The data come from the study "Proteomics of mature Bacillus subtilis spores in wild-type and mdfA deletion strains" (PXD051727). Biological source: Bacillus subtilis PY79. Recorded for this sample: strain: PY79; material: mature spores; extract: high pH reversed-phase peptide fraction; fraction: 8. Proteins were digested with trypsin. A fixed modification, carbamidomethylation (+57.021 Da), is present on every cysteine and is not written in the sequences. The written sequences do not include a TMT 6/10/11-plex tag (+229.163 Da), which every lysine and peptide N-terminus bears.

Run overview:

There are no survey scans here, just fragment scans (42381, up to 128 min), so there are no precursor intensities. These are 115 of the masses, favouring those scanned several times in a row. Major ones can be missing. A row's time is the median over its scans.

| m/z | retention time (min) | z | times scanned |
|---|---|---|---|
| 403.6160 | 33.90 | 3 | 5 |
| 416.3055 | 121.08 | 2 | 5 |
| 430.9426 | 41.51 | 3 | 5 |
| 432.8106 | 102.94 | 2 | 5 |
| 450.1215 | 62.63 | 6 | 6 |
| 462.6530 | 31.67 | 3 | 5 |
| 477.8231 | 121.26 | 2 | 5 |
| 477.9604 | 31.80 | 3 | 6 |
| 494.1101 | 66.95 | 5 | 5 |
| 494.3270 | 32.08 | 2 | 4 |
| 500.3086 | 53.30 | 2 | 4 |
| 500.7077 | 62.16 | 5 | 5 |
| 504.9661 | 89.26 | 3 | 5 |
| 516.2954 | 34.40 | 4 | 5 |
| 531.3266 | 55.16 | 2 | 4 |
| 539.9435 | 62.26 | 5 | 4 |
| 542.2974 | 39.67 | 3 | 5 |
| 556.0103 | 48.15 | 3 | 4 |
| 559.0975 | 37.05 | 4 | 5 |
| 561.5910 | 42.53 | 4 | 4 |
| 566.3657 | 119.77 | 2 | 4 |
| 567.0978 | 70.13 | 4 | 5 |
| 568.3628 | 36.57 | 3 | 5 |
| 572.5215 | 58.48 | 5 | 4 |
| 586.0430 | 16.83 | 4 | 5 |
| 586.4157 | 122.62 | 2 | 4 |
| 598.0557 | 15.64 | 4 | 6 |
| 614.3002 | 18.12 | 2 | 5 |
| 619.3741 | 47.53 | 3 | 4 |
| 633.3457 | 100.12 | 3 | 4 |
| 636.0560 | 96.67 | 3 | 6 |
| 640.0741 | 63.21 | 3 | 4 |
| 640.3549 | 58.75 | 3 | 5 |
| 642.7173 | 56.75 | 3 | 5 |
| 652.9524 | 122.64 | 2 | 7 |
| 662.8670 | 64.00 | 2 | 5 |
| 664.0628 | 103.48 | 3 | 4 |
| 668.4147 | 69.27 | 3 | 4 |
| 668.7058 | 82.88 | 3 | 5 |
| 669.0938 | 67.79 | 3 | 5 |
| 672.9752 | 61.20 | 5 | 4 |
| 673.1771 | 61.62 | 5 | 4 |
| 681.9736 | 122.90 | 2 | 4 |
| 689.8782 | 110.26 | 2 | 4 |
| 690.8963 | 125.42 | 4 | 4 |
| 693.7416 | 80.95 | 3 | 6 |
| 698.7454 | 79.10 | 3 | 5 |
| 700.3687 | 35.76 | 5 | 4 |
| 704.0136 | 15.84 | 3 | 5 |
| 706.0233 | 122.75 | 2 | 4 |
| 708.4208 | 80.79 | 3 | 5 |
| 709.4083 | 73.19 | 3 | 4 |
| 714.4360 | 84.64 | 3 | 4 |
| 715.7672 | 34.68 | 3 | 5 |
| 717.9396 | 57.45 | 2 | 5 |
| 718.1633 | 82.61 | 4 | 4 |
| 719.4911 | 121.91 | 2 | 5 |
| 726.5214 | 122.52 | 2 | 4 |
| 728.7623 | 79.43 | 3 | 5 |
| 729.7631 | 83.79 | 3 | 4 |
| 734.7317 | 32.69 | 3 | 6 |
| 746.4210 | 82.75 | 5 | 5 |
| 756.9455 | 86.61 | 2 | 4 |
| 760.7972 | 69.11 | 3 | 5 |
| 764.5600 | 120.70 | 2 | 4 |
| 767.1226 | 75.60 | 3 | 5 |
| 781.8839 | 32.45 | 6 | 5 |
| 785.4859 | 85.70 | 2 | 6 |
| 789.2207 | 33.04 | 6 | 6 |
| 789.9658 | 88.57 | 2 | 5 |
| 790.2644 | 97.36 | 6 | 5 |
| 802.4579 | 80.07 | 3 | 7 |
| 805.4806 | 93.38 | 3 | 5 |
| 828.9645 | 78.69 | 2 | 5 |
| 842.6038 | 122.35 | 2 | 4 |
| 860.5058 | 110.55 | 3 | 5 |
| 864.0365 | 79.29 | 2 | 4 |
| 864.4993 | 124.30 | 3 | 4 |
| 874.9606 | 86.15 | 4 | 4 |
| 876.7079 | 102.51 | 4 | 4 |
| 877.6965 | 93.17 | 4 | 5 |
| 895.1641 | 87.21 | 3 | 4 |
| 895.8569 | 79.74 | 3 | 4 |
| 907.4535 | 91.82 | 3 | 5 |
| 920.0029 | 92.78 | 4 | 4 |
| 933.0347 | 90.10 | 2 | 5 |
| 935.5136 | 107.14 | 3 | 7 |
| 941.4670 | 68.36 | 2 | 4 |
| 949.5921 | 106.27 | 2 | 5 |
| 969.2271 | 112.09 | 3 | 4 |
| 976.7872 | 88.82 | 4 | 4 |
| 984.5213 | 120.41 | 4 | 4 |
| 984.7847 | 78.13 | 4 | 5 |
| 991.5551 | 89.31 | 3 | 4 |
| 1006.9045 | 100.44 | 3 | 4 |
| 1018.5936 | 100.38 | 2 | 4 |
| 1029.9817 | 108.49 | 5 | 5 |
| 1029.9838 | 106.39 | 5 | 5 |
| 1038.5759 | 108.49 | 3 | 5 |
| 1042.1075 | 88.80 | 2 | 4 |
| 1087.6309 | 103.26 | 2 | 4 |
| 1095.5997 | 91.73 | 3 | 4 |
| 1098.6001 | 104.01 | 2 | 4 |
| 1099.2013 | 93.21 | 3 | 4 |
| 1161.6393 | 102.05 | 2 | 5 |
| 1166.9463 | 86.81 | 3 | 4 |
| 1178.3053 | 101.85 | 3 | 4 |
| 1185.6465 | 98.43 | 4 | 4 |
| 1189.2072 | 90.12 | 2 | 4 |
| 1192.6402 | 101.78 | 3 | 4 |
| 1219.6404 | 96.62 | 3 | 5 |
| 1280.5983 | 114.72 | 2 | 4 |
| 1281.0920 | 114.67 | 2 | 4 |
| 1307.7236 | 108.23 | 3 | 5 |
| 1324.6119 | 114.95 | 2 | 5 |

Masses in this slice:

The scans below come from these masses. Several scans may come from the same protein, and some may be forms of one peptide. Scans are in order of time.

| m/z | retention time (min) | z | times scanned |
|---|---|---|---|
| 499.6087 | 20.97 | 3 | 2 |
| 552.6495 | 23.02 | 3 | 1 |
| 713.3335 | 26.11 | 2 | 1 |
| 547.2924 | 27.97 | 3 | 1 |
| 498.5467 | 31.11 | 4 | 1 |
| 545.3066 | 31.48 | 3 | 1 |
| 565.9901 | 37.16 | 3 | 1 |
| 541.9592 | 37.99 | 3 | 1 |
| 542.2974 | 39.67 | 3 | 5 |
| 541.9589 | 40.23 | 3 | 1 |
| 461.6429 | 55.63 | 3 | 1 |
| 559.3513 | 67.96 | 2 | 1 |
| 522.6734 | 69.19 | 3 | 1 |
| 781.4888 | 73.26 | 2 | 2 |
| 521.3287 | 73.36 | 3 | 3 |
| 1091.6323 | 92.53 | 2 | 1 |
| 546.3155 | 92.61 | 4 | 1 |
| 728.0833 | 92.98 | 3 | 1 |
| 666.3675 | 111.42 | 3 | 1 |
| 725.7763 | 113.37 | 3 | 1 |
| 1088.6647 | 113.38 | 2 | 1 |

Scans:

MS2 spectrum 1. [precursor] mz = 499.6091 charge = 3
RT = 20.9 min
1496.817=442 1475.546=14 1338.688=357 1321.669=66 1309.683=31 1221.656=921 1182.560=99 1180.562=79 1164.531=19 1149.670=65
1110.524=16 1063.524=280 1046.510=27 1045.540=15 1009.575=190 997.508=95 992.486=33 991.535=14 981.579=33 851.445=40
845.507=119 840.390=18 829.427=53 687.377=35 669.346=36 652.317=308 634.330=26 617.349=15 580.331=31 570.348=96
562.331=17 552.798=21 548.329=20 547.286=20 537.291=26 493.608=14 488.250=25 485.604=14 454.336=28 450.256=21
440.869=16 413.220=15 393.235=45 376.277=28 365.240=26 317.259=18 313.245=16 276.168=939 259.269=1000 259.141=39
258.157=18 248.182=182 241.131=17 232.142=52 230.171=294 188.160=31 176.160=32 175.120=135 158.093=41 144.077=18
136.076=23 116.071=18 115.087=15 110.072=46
Peak identities: {"y1": 175.120, "y2": 276.168, "y4": 488.250, "y5": 845.507, "y8(2+)": 552.798, "b1": 393.235, "b2": 450.256, "b3": 537.291, "b4": 652.317, "b5": 1009.575, "b7": 1221.656, "y1-17": 158.093, "y2-18": 258.157, "y2-17": 259.141, "a1": 365.240, "a5": 981.579, "prec-18(3+)": 493.608, "prec": 1496.817, "DKP internal": 570.348, "GSDK internal": 617.349, "immonium Y": 136.076, "cleaved tag": 230.171}
Best hit: YGSDKPDTR
Confidence: very strong, 99%

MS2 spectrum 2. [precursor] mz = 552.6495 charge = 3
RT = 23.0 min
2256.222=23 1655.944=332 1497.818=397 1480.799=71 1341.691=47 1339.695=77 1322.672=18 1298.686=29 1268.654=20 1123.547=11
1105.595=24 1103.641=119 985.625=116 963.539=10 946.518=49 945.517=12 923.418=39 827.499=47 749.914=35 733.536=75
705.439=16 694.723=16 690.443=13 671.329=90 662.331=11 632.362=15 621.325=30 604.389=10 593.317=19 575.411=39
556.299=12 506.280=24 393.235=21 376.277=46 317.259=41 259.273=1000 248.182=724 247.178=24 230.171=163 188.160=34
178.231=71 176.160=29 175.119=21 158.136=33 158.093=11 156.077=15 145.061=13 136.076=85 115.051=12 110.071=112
Peak identities: {"y1": 376.277, "y2": 733.536, "y4": 985.625, "y6(2+)": 632.362, "b1": 393.235, "b2": 556.299, "b3": 671.329, "b5": 923.418, "prec": 1655.944, "immonium H": 110.071, "immonium Y": 136.076, "cleaved tag": 230.171}
Best hit: YYDHDKK
Confidence: strong, 90%

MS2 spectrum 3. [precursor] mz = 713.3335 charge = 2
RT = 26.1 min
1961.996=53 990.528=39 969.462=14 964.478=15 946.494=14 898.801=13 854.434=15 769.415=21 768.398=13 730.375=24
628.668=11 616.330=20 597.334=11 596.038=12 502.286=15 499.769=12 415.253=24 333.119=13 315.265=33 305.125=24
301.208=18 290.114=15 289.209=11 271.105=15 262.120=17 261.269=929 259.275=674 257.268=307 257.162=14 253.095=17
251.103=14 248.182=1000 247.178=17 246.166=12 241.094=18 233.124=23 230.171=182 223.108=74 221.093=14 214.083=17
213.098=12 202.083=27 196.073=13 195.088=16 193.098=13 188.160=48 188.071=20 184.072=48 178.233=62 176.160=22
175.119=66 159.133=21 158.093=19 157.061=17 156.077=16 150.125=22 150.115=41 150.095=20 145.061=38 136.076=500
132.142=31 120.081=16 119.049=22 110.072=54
Peak identities: -
Best hit: none found

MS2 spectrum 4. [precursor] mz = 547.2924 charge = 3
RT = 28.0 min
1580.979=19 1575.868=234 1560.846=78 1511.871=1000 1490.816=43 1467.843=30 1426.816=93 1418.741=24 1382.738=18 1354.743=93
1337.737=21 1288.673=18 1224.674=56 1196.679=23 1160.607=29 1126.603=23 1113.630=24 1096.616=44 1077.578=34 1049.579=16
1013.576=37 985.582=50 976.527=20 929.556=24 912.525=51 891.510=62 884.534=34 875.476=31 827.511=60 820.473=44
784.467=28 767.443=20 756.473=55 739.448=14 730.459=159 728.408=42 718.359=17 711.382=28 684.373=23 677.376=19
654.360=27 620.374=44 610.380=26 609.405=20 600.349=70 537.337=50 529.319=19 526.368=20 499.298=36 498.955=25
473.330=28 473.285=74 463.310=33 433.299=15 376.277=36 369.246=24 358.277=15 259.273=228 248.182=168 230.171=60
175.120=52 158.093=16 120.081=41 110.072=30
Peak identities: {"y1": 175.120, "b6": 976.527, "b7": 1077.578, "y1-17": 158.093, "y4-64": 499.298, "y5-64": 600.349, "y6-64": 728.408, "y7-64": 875.476, "b3-17": 537.337, "b4-17": 684.373, "b5-64": 784.467, "b6-64": 912.525, "b7-64": 1013.576, "b8-64": 1160.607, "b9-64": 1288.673, "a1": 358.277, "a3": 526.368, "a7": 1049.579, "immonium F": 120.081, "cleaved tag": 230.171}
Best hit: RPAM(ox)FQTM(ox)QLR
Confidence: strong, 90%

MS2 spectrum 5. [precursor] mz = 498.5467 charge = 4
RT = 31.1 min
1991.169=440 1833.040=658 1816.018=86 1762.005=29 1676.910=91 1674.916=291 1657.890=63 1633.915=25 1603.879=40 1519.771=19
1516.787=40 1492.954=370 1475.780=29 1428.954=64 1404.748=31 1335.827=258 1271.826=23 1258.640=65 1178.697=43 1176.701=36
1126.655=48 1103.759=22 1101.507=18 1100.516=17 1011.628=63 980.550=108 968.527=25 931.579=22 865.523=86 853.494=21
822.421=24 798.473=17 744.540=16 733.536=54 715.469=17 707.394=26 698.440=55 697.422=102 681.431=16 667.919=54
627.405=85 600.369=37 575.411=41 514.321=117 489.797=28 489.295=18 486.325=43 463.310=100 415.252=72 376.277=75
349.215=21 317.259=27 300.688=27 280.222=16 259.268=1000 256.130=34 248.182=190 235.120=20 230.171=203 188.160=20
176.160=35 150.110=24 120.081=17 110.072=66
Peak identities: {"y1": 376.277, "y2": 733.536, "y4": 1011.628, "y5": 1126.655, "y7": 1404.748, "b3": 865.523, "b4": 980.550, "b6": 1258.640, "prec": 1991.169, "cleaved tag": 230.171}
Best hit: KYDDYDKK
Confidence: strong, 90%

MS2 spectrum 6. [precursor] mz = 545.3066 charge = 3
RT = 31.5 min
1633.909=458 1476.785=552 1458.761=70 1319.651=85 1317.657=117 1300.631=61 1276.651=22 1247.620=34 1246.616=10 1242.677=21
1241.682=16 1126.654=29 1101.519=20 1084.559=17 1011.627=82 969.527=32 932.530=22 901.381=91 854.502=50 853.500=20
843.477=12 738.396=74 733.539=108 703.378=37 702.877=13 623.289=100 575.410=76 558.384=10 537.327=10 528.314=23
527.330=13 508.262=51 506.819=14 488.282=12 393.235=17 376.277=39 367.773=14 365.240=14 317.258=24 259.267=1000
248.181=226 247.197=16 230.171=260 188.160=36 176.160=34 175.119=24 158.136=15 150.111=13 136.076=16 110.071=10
Relative to scan 5, the neutral mass is about 357.26 Da lighter. Recurring here: that scan's y1, y2, y4 and y5. Moved by the same mass: scan 5's b3 to 508.262 (b2 here), b4 to 623.289 (b3 here), b6 to 901.381 (b5 here).
Peak identities: {"y1": 376.277, "y2": 733.539, "y4": 1011.627, "y5": 1126.654, "y6": 1241.682, "b1": 393.235, "b2": 508.262, "b3": 623.289, "b5": 901.381, "a1": 365.240, "prec": 1633.909, "immonium Y": 136.076, "cleaved tag": 230.171, "y6 iso1": 1242.677}
Best hit: YDDYDKK
Confidence: strong, 90%

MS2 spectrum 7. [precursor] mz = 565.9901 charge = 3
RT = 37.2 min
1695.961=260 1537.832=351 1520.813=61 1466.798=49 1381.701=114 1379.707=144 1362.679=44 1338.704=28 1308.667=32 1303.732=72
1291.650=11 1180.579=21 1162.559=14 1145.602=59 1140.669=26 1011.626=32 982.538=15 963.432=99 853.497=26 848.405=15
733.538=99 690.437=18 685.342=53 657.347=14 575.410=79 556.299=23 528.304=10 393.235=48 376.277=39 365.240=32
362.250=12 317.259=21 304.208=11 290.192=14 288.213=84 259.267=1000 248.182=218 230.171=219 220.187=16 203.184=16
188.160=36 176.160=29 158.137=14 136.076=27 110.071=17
Peak identities: {"y1": 376.277, "y2": 733.538, "y4": 1011.626, "y5": 1140.669, "y6": 1303.732, "b1": 393.235, "b2": 556.299, "b3": 685.342, "b4": 848.405, "b5": 963.432, "a1": 365.240, "a2": 528.304, "a3": 657.347, "prec": 1695.961, "immonium Y": 136.076, "cleaved tag": 230.171}
Best hit: YYEYDKK
Confidence: very strong, 99%

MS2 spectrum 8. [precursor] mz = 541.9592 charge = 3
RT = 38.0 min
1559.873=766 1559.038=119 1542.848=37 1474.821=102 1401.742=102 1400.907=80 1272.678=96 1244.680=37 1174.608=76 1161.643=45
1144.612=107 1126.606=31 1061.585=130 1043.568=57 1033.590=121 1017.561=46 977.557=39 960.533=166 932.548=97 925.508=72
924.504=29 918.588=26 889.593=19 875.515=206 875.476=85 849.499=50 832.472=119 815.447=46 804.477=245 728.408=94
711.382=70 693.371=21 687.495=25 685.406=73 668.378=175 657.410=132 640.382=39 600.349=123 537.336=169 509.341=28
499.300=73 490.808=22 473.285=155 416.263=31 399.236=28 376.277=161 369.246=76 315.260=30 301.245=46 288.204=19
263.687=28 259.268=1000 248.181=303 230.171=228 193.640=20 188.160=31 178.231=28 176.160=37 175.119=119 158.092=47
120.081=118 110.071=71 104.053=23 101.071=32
Relative to scan 4, the neutral mass is about 16.00 Da lighter. Shared peaks include scan 4's y1. Moved by the same mass: scan 4's b6 to 960.533, b7 to 1061.585.
Peak identities: {"y1": 175.119, "y2": 288.204, "y3": 416.263, "b1(2+)": 193.640, "b4": 685.406, "b5": 832.472, "b6": 960.533, "b7": 1061.585, "y1-17": 158.092, "y3-17": 399.236, "y4-64": 499.300, "y5-64": 600.349, "y6-64": 728.408, "y7-64": 875.476, "y10-64": 1174.608, "b3-17": 537.336, "b4-17": 668.378, "b5-17": 815.447, "b7-18": 1043.568, "b8-64": 1144.612, "b9-64": 1272.678, "a4": 657.410, "a5": 804.477, "a7": 1033.590, "immonium Q": 101.071, "immonium M": 104.053, "immonium F": 120.081, "cleaved tag": 230.171}
Best hit: RPAMFQTM(ox)QLR
Confidence: very strong, 99%

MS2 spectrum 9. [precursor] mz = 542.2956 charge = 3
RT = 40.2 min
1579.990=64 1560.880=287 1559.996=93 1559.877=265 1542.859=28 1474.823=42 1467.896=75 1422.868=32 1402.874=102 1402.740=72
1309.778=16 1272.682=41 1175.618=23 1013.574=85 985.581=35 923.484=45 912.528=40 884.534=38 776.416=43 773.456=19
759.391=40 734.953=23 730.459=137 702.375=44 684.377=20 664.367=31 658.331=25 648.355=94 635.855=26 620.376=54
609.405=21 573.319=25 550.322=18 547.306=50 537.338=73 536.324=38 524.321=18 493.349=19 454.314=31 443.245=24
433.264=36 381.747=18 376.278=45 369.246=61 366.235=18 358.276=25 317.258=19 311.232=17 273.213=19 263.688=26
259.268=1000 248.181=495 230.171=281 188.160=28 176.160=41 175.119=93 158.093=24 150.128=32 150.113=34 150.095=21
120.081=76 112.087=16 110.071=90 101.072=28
Peak identities: {"y1": 175.119, "y4": 547.306, "y5": 648.355, "y6": 776.416, "y7": 923.484, "y1-17": 158.093, "y6-17": 759.391, "b3-17": 537.338, "b4-17": 684.377, "b6-64": 912.528, "b7-64": 1013.574, "b9-64": 1272.682, "a1": 358.276, "immonium Q": 101.072, "immonium R-17": 112.087, "immonium F": 120.081, "cleaved tag": 230.171}
Best hit: RPAM(ox)FQTMQLR as its M+1 isotope
Confidence: strong, 90%

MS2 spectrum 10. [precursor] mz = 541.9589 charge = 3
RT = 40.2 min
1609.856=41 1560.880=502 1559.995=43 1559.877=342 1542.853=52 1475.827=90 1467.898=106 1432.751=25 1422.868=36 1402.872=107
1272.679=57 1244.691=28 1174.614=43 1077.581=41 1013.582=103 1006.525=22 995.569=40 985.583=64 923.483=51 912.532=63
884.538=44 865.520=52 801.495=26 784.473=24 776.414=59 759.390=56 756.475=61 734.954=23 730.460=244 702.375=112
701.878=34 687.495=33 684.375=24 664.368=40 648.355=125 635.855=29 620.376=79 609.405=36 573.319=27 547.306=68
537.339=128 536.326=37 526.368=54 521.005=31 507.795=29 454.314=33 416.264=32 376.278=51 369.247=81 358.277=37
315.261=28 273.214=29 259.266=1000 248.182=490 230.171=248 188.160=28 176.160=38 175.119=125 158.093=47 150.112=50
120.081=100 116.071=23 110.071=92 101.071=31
Peak identities: {"y1": 175.119, "y3": 416.264, "y4": 547.306, "y5": 648.355, "y6": 776.414, "y7": 923.483, "b7": 1077.581, "y1-17": 158.093, "y6-17": 759.390, "y8-64": 1006.525, "y10-64": 1174.614, "b3-17": 537.339, "b4-17": 684.375, "b5-64": 784.473, "b6-64": 912.532, "b7-64": 1013.582, "b9-64": 1272.679, "b10-17": 1432.751, "a1": 358.277, "a3": 526.368, "immonium Q": 101.071, "immonium F": 120.081, "cleaved tag": 230.171}
Best hit: RPAM(ox)FQTMQLR
Confidence: very strong, 99%

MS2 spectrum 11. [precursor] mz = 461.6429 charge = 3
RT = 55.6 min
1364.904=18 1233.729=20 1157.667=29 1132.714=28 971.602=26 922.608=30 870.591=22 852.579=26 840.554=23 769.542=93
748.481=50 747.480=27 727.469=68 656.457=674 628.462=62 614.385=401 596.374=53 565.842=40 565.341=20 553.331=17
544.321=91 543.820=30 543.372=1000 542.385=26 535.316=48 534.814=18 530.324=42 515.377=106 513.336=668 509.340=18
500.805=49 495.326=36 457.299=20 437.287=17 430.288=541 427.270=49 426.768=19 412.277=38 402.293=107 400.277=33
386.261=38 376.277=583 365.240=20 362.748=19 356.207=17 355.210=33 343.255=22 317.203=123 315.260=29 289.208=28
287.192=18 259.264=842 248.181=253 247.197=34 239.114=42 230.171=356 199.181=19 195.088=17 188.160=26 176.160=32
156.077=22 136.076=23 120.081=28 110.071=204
Peak identities: {"y1": 376.277, "y2": 513.336, "y3": 614.385, "y4": 727.469, "y5": 840.554, "b1": 317.203, "b2": 430.288, "b3": 543.372, "b4": 656.457, "b5": 769.542, "b6": 870.591, "y3-18": 596.374, "b2-18": 412.277, "b6-18": 852.579, "b7-18(2+)": 495.326, "a1": 289.208, "a2": 402.293, "a3": 515.377, "a4": 628.462, "TH internal": 239.114, "immonium H": 110.071, "cleaved tag": 230.171}
Best hit: SIILITHK
Confidence: very strong, 99%

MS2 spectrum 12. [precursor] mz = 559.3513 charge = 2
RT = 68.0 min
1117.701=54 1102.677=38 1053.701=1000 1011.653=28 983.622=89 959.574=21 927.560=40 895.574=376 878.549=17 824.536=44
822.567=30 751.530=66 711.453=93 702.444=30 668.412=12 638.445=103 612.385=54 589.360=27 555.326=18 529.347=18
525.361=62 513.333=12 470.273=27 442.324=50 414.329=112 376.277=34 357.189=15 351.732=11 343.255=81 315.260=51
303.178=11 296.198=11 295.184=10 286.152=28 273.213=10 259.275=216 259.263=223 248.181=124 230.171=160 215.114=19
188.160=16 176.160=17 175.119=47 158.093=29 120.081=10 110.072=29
Peak identities: {"y1": 175.119, "y3": 303.178, "y5": 529.347, "b1": 343.255, "b2": 442.324, "b3": 589.360, "b4": 702.444, "y1-17": 158.093, "y2-17": 215.114, "y3-17": 286.152, "y6-64": 612.385, "y7-64": 711.453, "b3-64": 525.361, "b4-64": 638.445, "b5-64": 751.530, "b6-64": 822.567, "a1": 315.260, "a2": 414.329, "prec": 1117.701, "cleaved tag": 230.171}
Best hit: LVM(ox)LLAGR
Confidence: strong, 90%

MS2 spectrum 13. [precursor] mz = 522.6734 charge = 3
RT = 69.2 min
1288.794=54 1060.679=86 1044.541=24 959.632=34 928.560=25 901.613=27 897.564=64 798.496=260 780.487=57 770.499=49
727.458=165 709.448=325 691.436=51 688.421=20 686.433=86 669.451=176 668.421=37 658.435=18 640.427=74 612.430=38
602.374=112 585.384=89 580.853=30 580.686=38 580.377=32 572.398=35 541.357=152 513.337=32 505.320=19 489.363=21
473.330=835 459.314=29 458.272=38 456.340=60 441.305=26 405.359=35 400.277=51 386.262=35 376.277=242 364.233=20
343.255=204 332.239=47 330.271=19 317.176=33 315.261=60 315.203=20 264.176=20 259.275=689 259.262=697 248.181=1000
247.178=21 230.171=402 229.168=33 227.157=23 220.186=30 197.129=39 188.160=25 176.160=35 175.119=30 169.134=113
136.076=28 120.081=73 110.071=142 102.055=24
Peak identities: {"y1": 376.277, "y2": 473.330, "y3": 572.398, "y4": 669.451, "y8(2+)": 513.337, "b1": 343.255, "b3": 541.357, "b4": 640.427, "b5": 727.458, "b6": 798.496, "b7": 897.564, "b5-18": 709.448, "b6-18": 780.487, "a1": 315.261, "a4": 612.430, "a6": 770.499, "cleaved tag": 230.171}
Best hit: LPTVSAVPVPK
Confidence: very strong, 99%

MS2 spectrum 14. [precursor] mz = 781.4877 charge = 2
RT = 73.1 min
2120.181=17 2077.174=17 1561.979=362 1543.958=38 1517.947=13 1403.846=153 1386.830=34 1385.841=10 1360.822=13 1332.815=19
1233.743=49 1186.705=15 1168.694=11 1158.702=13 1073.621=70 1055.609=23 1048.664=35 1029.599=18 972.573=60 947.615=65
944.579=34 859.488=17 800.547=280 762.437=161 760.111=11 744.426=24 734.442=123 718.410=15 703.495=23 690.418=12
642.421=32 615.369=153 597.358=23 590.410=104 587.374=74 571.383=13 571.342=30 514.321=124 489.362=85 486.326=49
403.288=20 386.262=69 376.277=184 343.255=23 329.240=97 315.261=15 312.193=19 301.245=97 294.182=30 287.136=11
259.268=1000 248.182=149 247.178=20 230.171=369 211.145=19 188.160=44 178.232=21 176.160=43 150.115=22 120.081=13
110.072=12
Peak identities: {"y1": 376.277, "y2": 489.362, "y3": 590.410, "y4": 703.495, "y5": 800.547, "y6": 947.615, "y7": 1048.664, "y9": 1233.743, "b1": 329.240, "b2": 386.262, "b3": 514.321, "b4": 615.369, "b5": 762.437, "b6": 859.488, "b7": 972.573, "b8": 1073.621, "b9": 1186.705, "y8-18": 1158.702, "b4-18": 597.358, "b5-18": 744.426, "b8-18": 1055.609, "b9-18": 1168.694, "a1": 301.245, "a3": 486.326, "a4": 587.374, "a5": 734.442, "a7": 944.579, "prec": 1561.979, "GQT internal": 287.136, "PLT-18 internal": 294.182, "PLT internal": 312.193, "immonium F": 120.081, "cleaved tag": 230.171}
Best hit: VGQTFPLTIK
Confidence: very strong, 99%

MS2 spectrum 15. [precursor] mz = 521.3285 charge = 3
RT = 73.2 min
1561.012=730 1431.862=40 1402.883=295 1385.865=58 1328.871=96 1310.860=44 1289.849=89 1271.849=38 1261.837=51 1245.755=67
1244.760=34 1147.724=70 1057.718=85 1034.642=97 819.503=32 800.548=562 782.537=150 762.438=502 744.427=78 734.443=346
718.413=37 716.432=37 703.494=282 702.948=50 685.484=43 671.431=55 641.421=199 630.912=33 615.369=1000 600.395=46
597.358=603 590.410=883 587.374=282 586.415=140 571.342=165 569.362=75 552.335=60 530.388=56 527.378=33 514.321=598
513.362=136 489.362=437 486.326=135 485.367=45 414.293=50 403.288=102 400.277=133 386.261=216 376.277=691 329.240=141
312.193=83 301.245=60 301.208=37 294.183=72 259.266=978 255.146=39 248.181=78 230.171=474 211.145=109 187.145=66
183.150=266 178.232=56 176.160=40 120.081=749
The same neutral mass as scan 14, in a different charge state and at about the same time. The peaks in common include that scan's b3, b4, b5, y1, y2, y3, y4 and y5.
Peak identities: {"y1": 376.277, "y2": 489.362, "y3": 590.410, "y4": 703.494, "y5": 800.548, "b1": 329.240, "b2": 386.261, "b3": 514.321, "b4": 615.369, "b5": 762.438, "y4-18": 685.484, "y5-18": 782.537, "b4-18": 597.358, "b5-18": 744.427, "a1": 301.245, "a3": 486.326, "a4": 587.374, "a5": 734.443, "PL-28 internal": 183.150, "PL internal": 211.145, "PLT-18 internal": 294.183, "PLT internal": 312.193, "immonium F": 120.081, "cleaved tag": 230.171}
Best hit: VGQTFPLTIK
Confidence: very strong, 99%

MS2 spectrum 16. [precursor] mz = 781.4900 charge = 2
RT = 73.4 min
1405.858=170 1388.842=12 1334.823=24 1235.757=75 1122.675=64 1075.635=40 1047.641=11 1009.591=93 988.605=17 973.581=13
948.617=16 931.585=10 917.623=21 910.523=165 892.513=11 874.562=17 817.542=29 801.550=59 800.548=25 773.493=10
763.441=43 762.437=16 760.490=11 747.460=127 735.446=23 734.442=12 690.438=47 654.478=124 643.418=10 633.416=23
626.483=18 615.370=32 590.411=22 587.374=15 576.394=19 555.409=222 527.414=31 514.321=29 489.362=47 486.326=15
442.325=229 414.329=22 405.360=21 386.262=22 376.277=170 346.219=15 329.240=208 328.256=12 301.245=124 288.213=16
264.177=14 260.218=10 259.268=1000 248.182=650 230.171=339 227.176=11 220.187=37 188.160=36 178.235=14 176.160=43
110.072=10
The same neutral mass as scan 15, at another charge and at about the same time. Recurring here: that scan's b2, b3, b4, b5, y1, y2, y3 and y5.
Peak identities: {"y1": 376.277, "y2": 489.362, "y3": 590.411, "y5": 800.548, "b1": 329.240, "b2": 386.262, "b3": 514.321, "b4": 615.370, "b5": 762.437, "a1": 301.245, "a3": 486.326, "a4": 587.374, "a5": 734.442, "cleaved tag": 230.171}
Best hit: VGQTFPLTIK
Confidence: strong, 90%

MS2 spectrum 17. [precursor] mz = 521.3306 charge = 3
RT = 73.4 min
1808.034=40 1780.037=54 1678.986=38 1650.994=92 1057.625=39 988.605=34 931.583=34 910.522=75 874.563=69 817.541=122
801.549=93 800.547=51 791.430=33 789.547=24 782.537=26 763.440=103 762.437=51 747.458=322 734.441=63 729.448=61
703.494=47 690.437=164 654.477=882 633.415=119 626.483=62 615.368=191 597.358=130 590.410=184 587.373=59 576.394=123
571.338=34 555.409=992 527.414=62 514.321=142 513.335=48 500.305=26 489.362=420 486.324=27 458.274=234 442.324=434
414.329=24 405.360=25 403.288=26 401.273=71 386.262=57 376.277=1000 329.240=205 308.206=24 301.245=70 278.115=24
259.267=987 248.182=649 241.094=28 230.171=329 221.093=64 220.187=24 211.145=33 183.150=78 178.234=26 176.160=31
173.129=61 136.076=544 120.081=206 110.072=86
Same neutral mass as scan 16, at another charge and at about the same time. Recurring here: scan 16's b2, b3, b4, b5, y1, y2, y3 and y5.
Peak identities: {"y1": 376.277, "y2": 489.362, "y3": 590.410, "y4": 703.494, "y5": 800.547, "b1": 329.240, "b2": 386.262, "b3": 514.321, "b4": 615.368, "b5": 762.437, "y5-18": 782.537, "b4-18": 597.358, "a1": 301.245, "a3": 486.324, "a4": 587.373, "a5": 734.441, "immonium F": 120.081, "cleaved tag": 230.171}
Best hit: VGQTFPLTIK
Confidence: very strong, 99%

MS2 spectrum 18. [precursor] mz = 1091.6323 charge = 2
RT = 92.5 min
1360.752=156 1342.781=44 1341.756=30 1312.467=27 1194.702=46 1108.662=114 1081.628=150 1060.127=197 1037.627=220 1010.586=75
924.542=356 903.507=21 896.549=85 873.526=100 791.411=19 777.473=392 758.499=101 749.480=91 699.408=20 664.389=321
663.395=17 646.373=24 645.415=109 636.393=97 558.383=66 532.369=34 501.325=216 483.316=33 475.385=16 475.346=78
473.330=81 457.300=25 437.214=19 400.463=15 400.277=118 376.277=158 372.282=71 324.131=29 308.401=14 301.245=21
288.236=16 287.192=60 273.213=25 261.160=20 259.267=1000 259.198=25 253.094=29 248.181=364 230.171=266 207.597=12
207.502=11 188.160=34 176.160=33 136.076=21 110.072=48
Peak identities: {"y1": 376.277, "y2": 475.346, "b1": 287.192, "b2": 400.277, "b3": 501.325, "b4": 664.389, "b5": 777.473, "b6": 924.542, "b7": 1037.627, "b8": 1108.662, "b10": 1360.752, "y3-64": 558.383, "y4-64": 645.415, "y5-64": 758.499, "y6-64": 873.526, "y7-64": 1010.586, "y8-64": 1081.628, "y9-64": 1194.702, "b3-18": 483.316, "b4-18": 646.373, "a1": 259.198, "a2": 372.282, "a3": 473.330, "a4": 636.393, "a5": 749.480, "a6": 896.549, "HD internal": 253.094, "LF internal": 261.160, "AHD internal": 324.131, "IAHD internal": 437.214, "immonium H": 110.072, "immonium Y": 136.076, "cleaved tag": 230.171}
Best hit: GLTYLFIAHDLSM(ox)VK
Confidence: strong, 90%

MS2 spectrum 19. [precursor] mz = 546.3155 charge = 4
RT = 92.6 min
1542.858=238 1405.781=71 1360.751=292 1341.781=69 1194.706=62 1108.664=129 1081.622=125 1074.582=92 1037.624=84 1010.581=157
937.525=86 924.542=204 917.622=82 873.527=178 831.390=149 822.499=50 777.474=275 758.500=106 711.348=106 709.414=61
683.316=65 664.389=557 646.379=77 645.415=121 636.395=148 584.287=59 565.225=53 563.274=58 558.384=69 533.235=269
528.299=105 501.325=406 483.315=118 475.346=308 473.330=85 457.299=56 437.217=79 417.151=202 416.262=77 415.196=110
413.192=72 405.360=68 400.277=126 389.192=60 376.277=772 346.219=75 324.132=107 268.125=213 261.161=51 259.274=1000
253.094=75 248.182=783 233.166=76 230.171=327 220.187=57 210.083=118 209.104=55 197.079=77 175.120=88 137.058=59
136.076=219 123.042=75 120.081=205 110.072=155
Same neutral mass as scan 18, in a different charge state and at about the same time. Recurring here: that scan's b4, b5, b6, b7, b8, b10, y1 and y2.
Peak identities: {"y1": 376.277, "y2": 475.346, "y4": 709.414, "y5": 822.499, "y6": 937.525, "y7": 1074.582, "y10": 1405.781, "b2": 400.277, "b3": 501.325, "b4": 664.389, "b5": 777.474, "b6": 924.542, "b7": 1037.624, "b8": 1108.664, "b10": 1360.751, "y3-64": 558.384, "y4-64": 645.415, "y5-64": 758.500, "y6-64": 873.527, "y7-64": 1010.581, "y8-64": 1081.622, "y9-64": 1194.706, "y10-64": 1341.781, "b3-18": 483.315, "b4-18": 646.379, "b12-18": 1542.858, "a3": 473.330, "a4": 636.395, "AH internal": 209.104, "LF-28 internal": 233.166, "HD internal": 253.094, "LF internal": 261.161, "AHD internal": 324.132, "IAHD internal": 437.217, "immonium H": 110.072, "immonium F": 120.081, "immonium Y": 136.076, "cleaved tag": 230.171}
Best hit: GLTYLFIAHDLSM(ox)VK
Confidence: very strong, 99%

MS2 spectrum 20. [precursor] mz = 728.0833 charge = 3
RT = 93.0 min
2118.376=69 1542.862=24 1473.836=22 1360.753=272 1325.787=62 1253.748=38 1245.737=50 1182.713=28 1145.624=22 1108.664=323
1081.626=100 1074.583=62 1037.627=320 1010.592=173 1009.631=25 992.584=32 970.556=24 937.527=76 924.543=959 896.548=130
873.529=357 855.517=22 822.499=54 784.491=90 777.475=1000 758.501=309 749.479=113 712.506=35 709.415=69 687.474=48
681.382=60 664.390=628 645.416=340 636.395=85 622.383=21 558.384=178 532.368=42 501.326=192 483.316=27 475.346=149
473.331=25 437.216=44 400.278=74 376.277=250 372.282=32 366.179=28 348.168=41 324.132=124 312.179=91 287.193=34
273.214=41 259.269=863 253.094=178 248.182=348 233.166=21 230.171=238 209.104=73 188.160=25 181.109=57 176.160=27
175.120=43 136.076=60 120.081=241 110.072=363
The same neutral mass as scan 19, at another charge and at about the same time. The peaks in common include scan 19's b8, b10, y1, y2, y4, y5, y6 and y7.
Peak identities: {"y1": 376.277, "y2": 475.346, "y3": 622.383, "y4": 709.415, "y5": 822.499, "y6": 937.527, "y7": 1074.583, "y8": 1145.624, "b1": 287.193, "b2": 400.278, "b3": 501.326, "b4": 664.390, "b5": 777.475, "b6": 924.543, "b7": 1037.627, "b8": 1108.664, "b10": 1360.753, "b11": 1473.836, "y3-64": 558.384, "y4-64": 645.416, "y5-64": 758.501, "y6-64": 873.529, "y7-64": 1010.592, "y8-64": 1081.626, "b3-18": 483.316, "b12-18": 1542.862, "a2": 372.282, "a3": 473.331, "a4": 636.395, "a5": 749.479, "a6": 896.548, "a7": 1009.631, "AH-28 internal": 181.109, "AH internal": 209.104, "HD internal": 253.094, "AHD internal": 324.132, "HDL internal": 366.179, "IAHD internal": 437.216, "immonium H": 110.072, "immonium F": 120.081, "immonium Y": 136.076, "cleaved tag": 230.171}
Best hit: GLTYLFIAHDLSM(ox)VK
Confidence: very strong, 99%

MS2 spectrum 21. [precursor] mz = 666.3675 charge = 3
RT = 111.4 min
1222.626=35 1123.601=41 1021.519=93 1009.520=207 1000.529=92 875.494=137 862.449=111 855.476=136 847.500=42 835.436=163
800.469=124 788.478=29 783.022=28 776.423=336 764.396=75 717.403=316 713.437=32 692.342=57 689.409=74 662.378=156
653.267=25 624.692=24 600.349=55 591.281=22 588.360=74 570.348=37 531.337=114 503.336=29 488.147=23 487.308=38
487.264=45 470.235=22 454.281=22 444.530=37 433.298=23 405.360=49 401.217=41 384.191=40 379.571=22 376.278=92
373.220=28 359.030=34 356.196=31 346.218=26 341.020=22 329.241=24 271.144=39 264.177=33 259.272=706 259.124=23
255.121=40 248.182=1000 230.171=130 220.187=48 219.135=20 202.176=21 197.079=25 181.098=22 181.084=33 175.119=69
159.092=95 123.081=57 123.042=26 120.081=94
Peak identities: {"y1": 175.119, "y3": 401.217, "y5": 692.342, "y7": 862.449, "y8": 1009.520, "b3": 531.337, "b4": 662.378, "b5": 776.423, "b6": 875.494, "y3-17": 384.191, "a6": 847.500, "immonium F": 120.081, "cleaved tag": 230.171}
Best hit: STLMNVLFGLYQPER
Confidence: strong, 90%

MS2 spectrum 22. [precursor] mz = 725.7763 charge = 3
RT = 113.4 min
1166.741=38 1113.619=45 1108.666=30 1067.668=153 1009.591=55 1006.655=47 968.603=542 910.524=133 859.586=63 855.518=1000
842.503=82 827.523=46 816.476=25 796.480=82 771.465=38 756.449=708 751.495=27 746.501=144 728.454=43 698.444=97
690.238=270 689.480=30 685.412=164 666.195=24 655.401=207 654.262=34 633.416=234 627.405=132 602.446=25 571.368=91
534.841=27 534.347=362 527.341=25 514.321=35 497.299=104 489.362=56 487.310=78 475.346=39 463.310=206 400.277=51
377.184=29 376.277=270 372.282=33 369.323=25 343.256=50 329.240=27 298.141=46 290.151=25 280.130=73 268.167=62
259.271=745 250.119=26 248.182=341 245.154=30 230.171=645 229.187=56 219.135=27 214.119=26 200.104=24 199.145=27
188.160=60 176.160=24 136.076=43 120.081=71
Peak identities: {"y1": 376.277, "y2": 463.310, "y3": 534.347, "y4": 633.416, "y5": 796.480, "y6": 910.524, "y7": 1009.591, "y8": 1108.666, "b1": 343.256, "b3": 571.368, "b4": 685.412, "b5": 756.449, "b6": 855.518, "b7": 968.603, "b8": 1067.668, "b9": 1166.741, "a5": 728.454, "a6": 827.523, "VV internal": 199.145, "VN internal": 214.119, "VNY internal": 377.184, "immonium Y": 136.076, "cleaved tag": 230.171}
Best hit: ILDNAVIVVVNYVASK
Confidence: very strong, 99%

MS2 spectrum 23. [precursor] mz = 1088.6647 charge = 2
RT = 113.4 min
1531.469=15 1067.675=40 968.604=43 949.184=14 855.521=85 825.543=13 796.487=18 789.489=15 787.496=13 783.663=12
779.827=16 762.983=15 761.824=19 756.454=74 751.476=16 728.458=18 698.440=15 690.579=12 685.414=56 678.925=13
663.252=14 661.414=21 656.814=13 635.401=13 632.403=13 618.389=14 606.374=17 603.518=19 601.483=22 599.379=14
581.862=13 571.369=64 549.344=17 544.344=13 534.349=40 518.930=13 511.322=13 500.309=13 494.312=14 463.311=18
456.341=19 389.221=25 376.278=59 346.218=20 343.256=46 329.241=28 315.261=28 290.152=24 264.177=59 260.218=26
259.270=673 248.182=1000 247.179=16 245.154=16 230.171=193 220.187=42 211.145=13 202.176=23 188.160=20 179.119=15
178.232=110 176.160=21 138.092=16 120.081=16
Peak identities: {"y1": 376.278, "y2": 463.311, "y3": 534.349, "y5": 796.487, "b1": 343.256, "b2": 456.341, "b3": 571.369, "b4": 685.414, "b5": 756.454, "b6": 855.521, "b7": 968.604, "b8": 1067.675, "a1": 315.261, "a5": 728.458, "cleaved tag": 230.171}
Best hit: ILDNAVIVVVNYVASK as its M+1 isotope
Confidence: very strong, 98%

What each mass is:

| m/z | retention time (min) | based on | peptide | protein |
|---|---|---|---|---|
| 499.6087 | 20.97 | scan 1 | YGSDKPDTR | aspS |
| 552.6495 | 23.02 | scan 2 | YYDHDKK | cotC (or a close relative) |
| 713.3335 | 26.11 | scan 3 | unassigned | - |
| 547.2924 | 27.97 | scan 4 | RPAM(ox)FQTM(ox)QLR | aspS |
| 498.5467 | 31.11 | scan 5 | KYDDYDKK | cotC |
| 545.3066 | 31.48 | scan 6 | YDDYDKK | cotC |
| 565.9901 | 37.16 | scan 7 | YYEYDKK | cotC |
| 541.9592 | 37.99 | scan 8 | RPAMFQTM(ox)QLR | aspS |
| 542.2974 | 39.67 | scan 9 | RPAM(ox)FQTMQLR as its M+1 isotope | aspS |
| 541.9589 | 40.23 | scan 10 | RPAM(ox)FQTMQLR | aspS |
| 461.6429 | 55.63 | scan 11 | SIILITHK | nupO |
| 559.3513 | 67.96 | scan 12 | LVM(ox)LLAGR | aspS |
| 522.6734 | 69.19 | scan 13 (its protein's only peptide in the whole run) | LPTVSAVPVPK | ywlG (rests on one peptide) |
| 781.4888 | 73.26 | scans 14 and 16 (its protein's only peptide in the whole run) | VGQTFPLTIK | yfjO (rests on one peptide) |
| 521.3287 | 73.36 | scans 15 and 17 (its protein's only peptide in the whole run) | VGQTFPLTIK | yfjO (rests on one peptide) |
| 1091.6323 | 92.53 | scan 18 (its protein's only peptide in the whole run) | GLTYLFIAHDLSM(ox)VK | oppF (rests on one peptide) |
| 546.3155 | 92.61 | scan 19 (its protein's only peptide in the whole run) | GLTYLFIAHDLSM(ox)VK | oppF (rests on one peptide) |
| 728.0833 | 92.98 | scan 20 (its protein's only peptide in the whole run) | GLTYLFIAHDLSM(ox)VK | oppF (rests on one peptide) |
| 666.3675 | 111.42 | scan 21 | STLMNVLFGLYQPER | nupO |
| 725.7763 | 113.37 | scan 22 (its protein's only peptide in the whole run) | ILDNAVIVVVNYVASK | ywcD (rests on one peptide) |
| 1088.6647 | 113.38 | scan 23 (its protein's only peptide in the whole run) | ILDNAVIVVVNYVASK as its M+1 isotope | ywcD (rests on one peptide) |

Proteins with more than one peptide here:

- Scans 1, 4, 8, 9, 10 and 12: 3 peptides of Aspartate--tRNA(Asp/Asn) ligase (aspS, O32038). These scans cover residues 137-147, 286-294 and 541-548 of its 592 residues.
- Scans 2, 5, 6 and 7: 4 peptides of Spore coat protein C (cotC, P07790). These scans cover residues 22-28 and 37-51 of its 66 residues. 1 of the peptides could also come from a close relative.
- Scans 11 and 21: 2 peptides of Guanosine import ATP-binding protein NupO (nupO, O05253). These scans cover residues 44-58 and 192-199 of its 510 residues.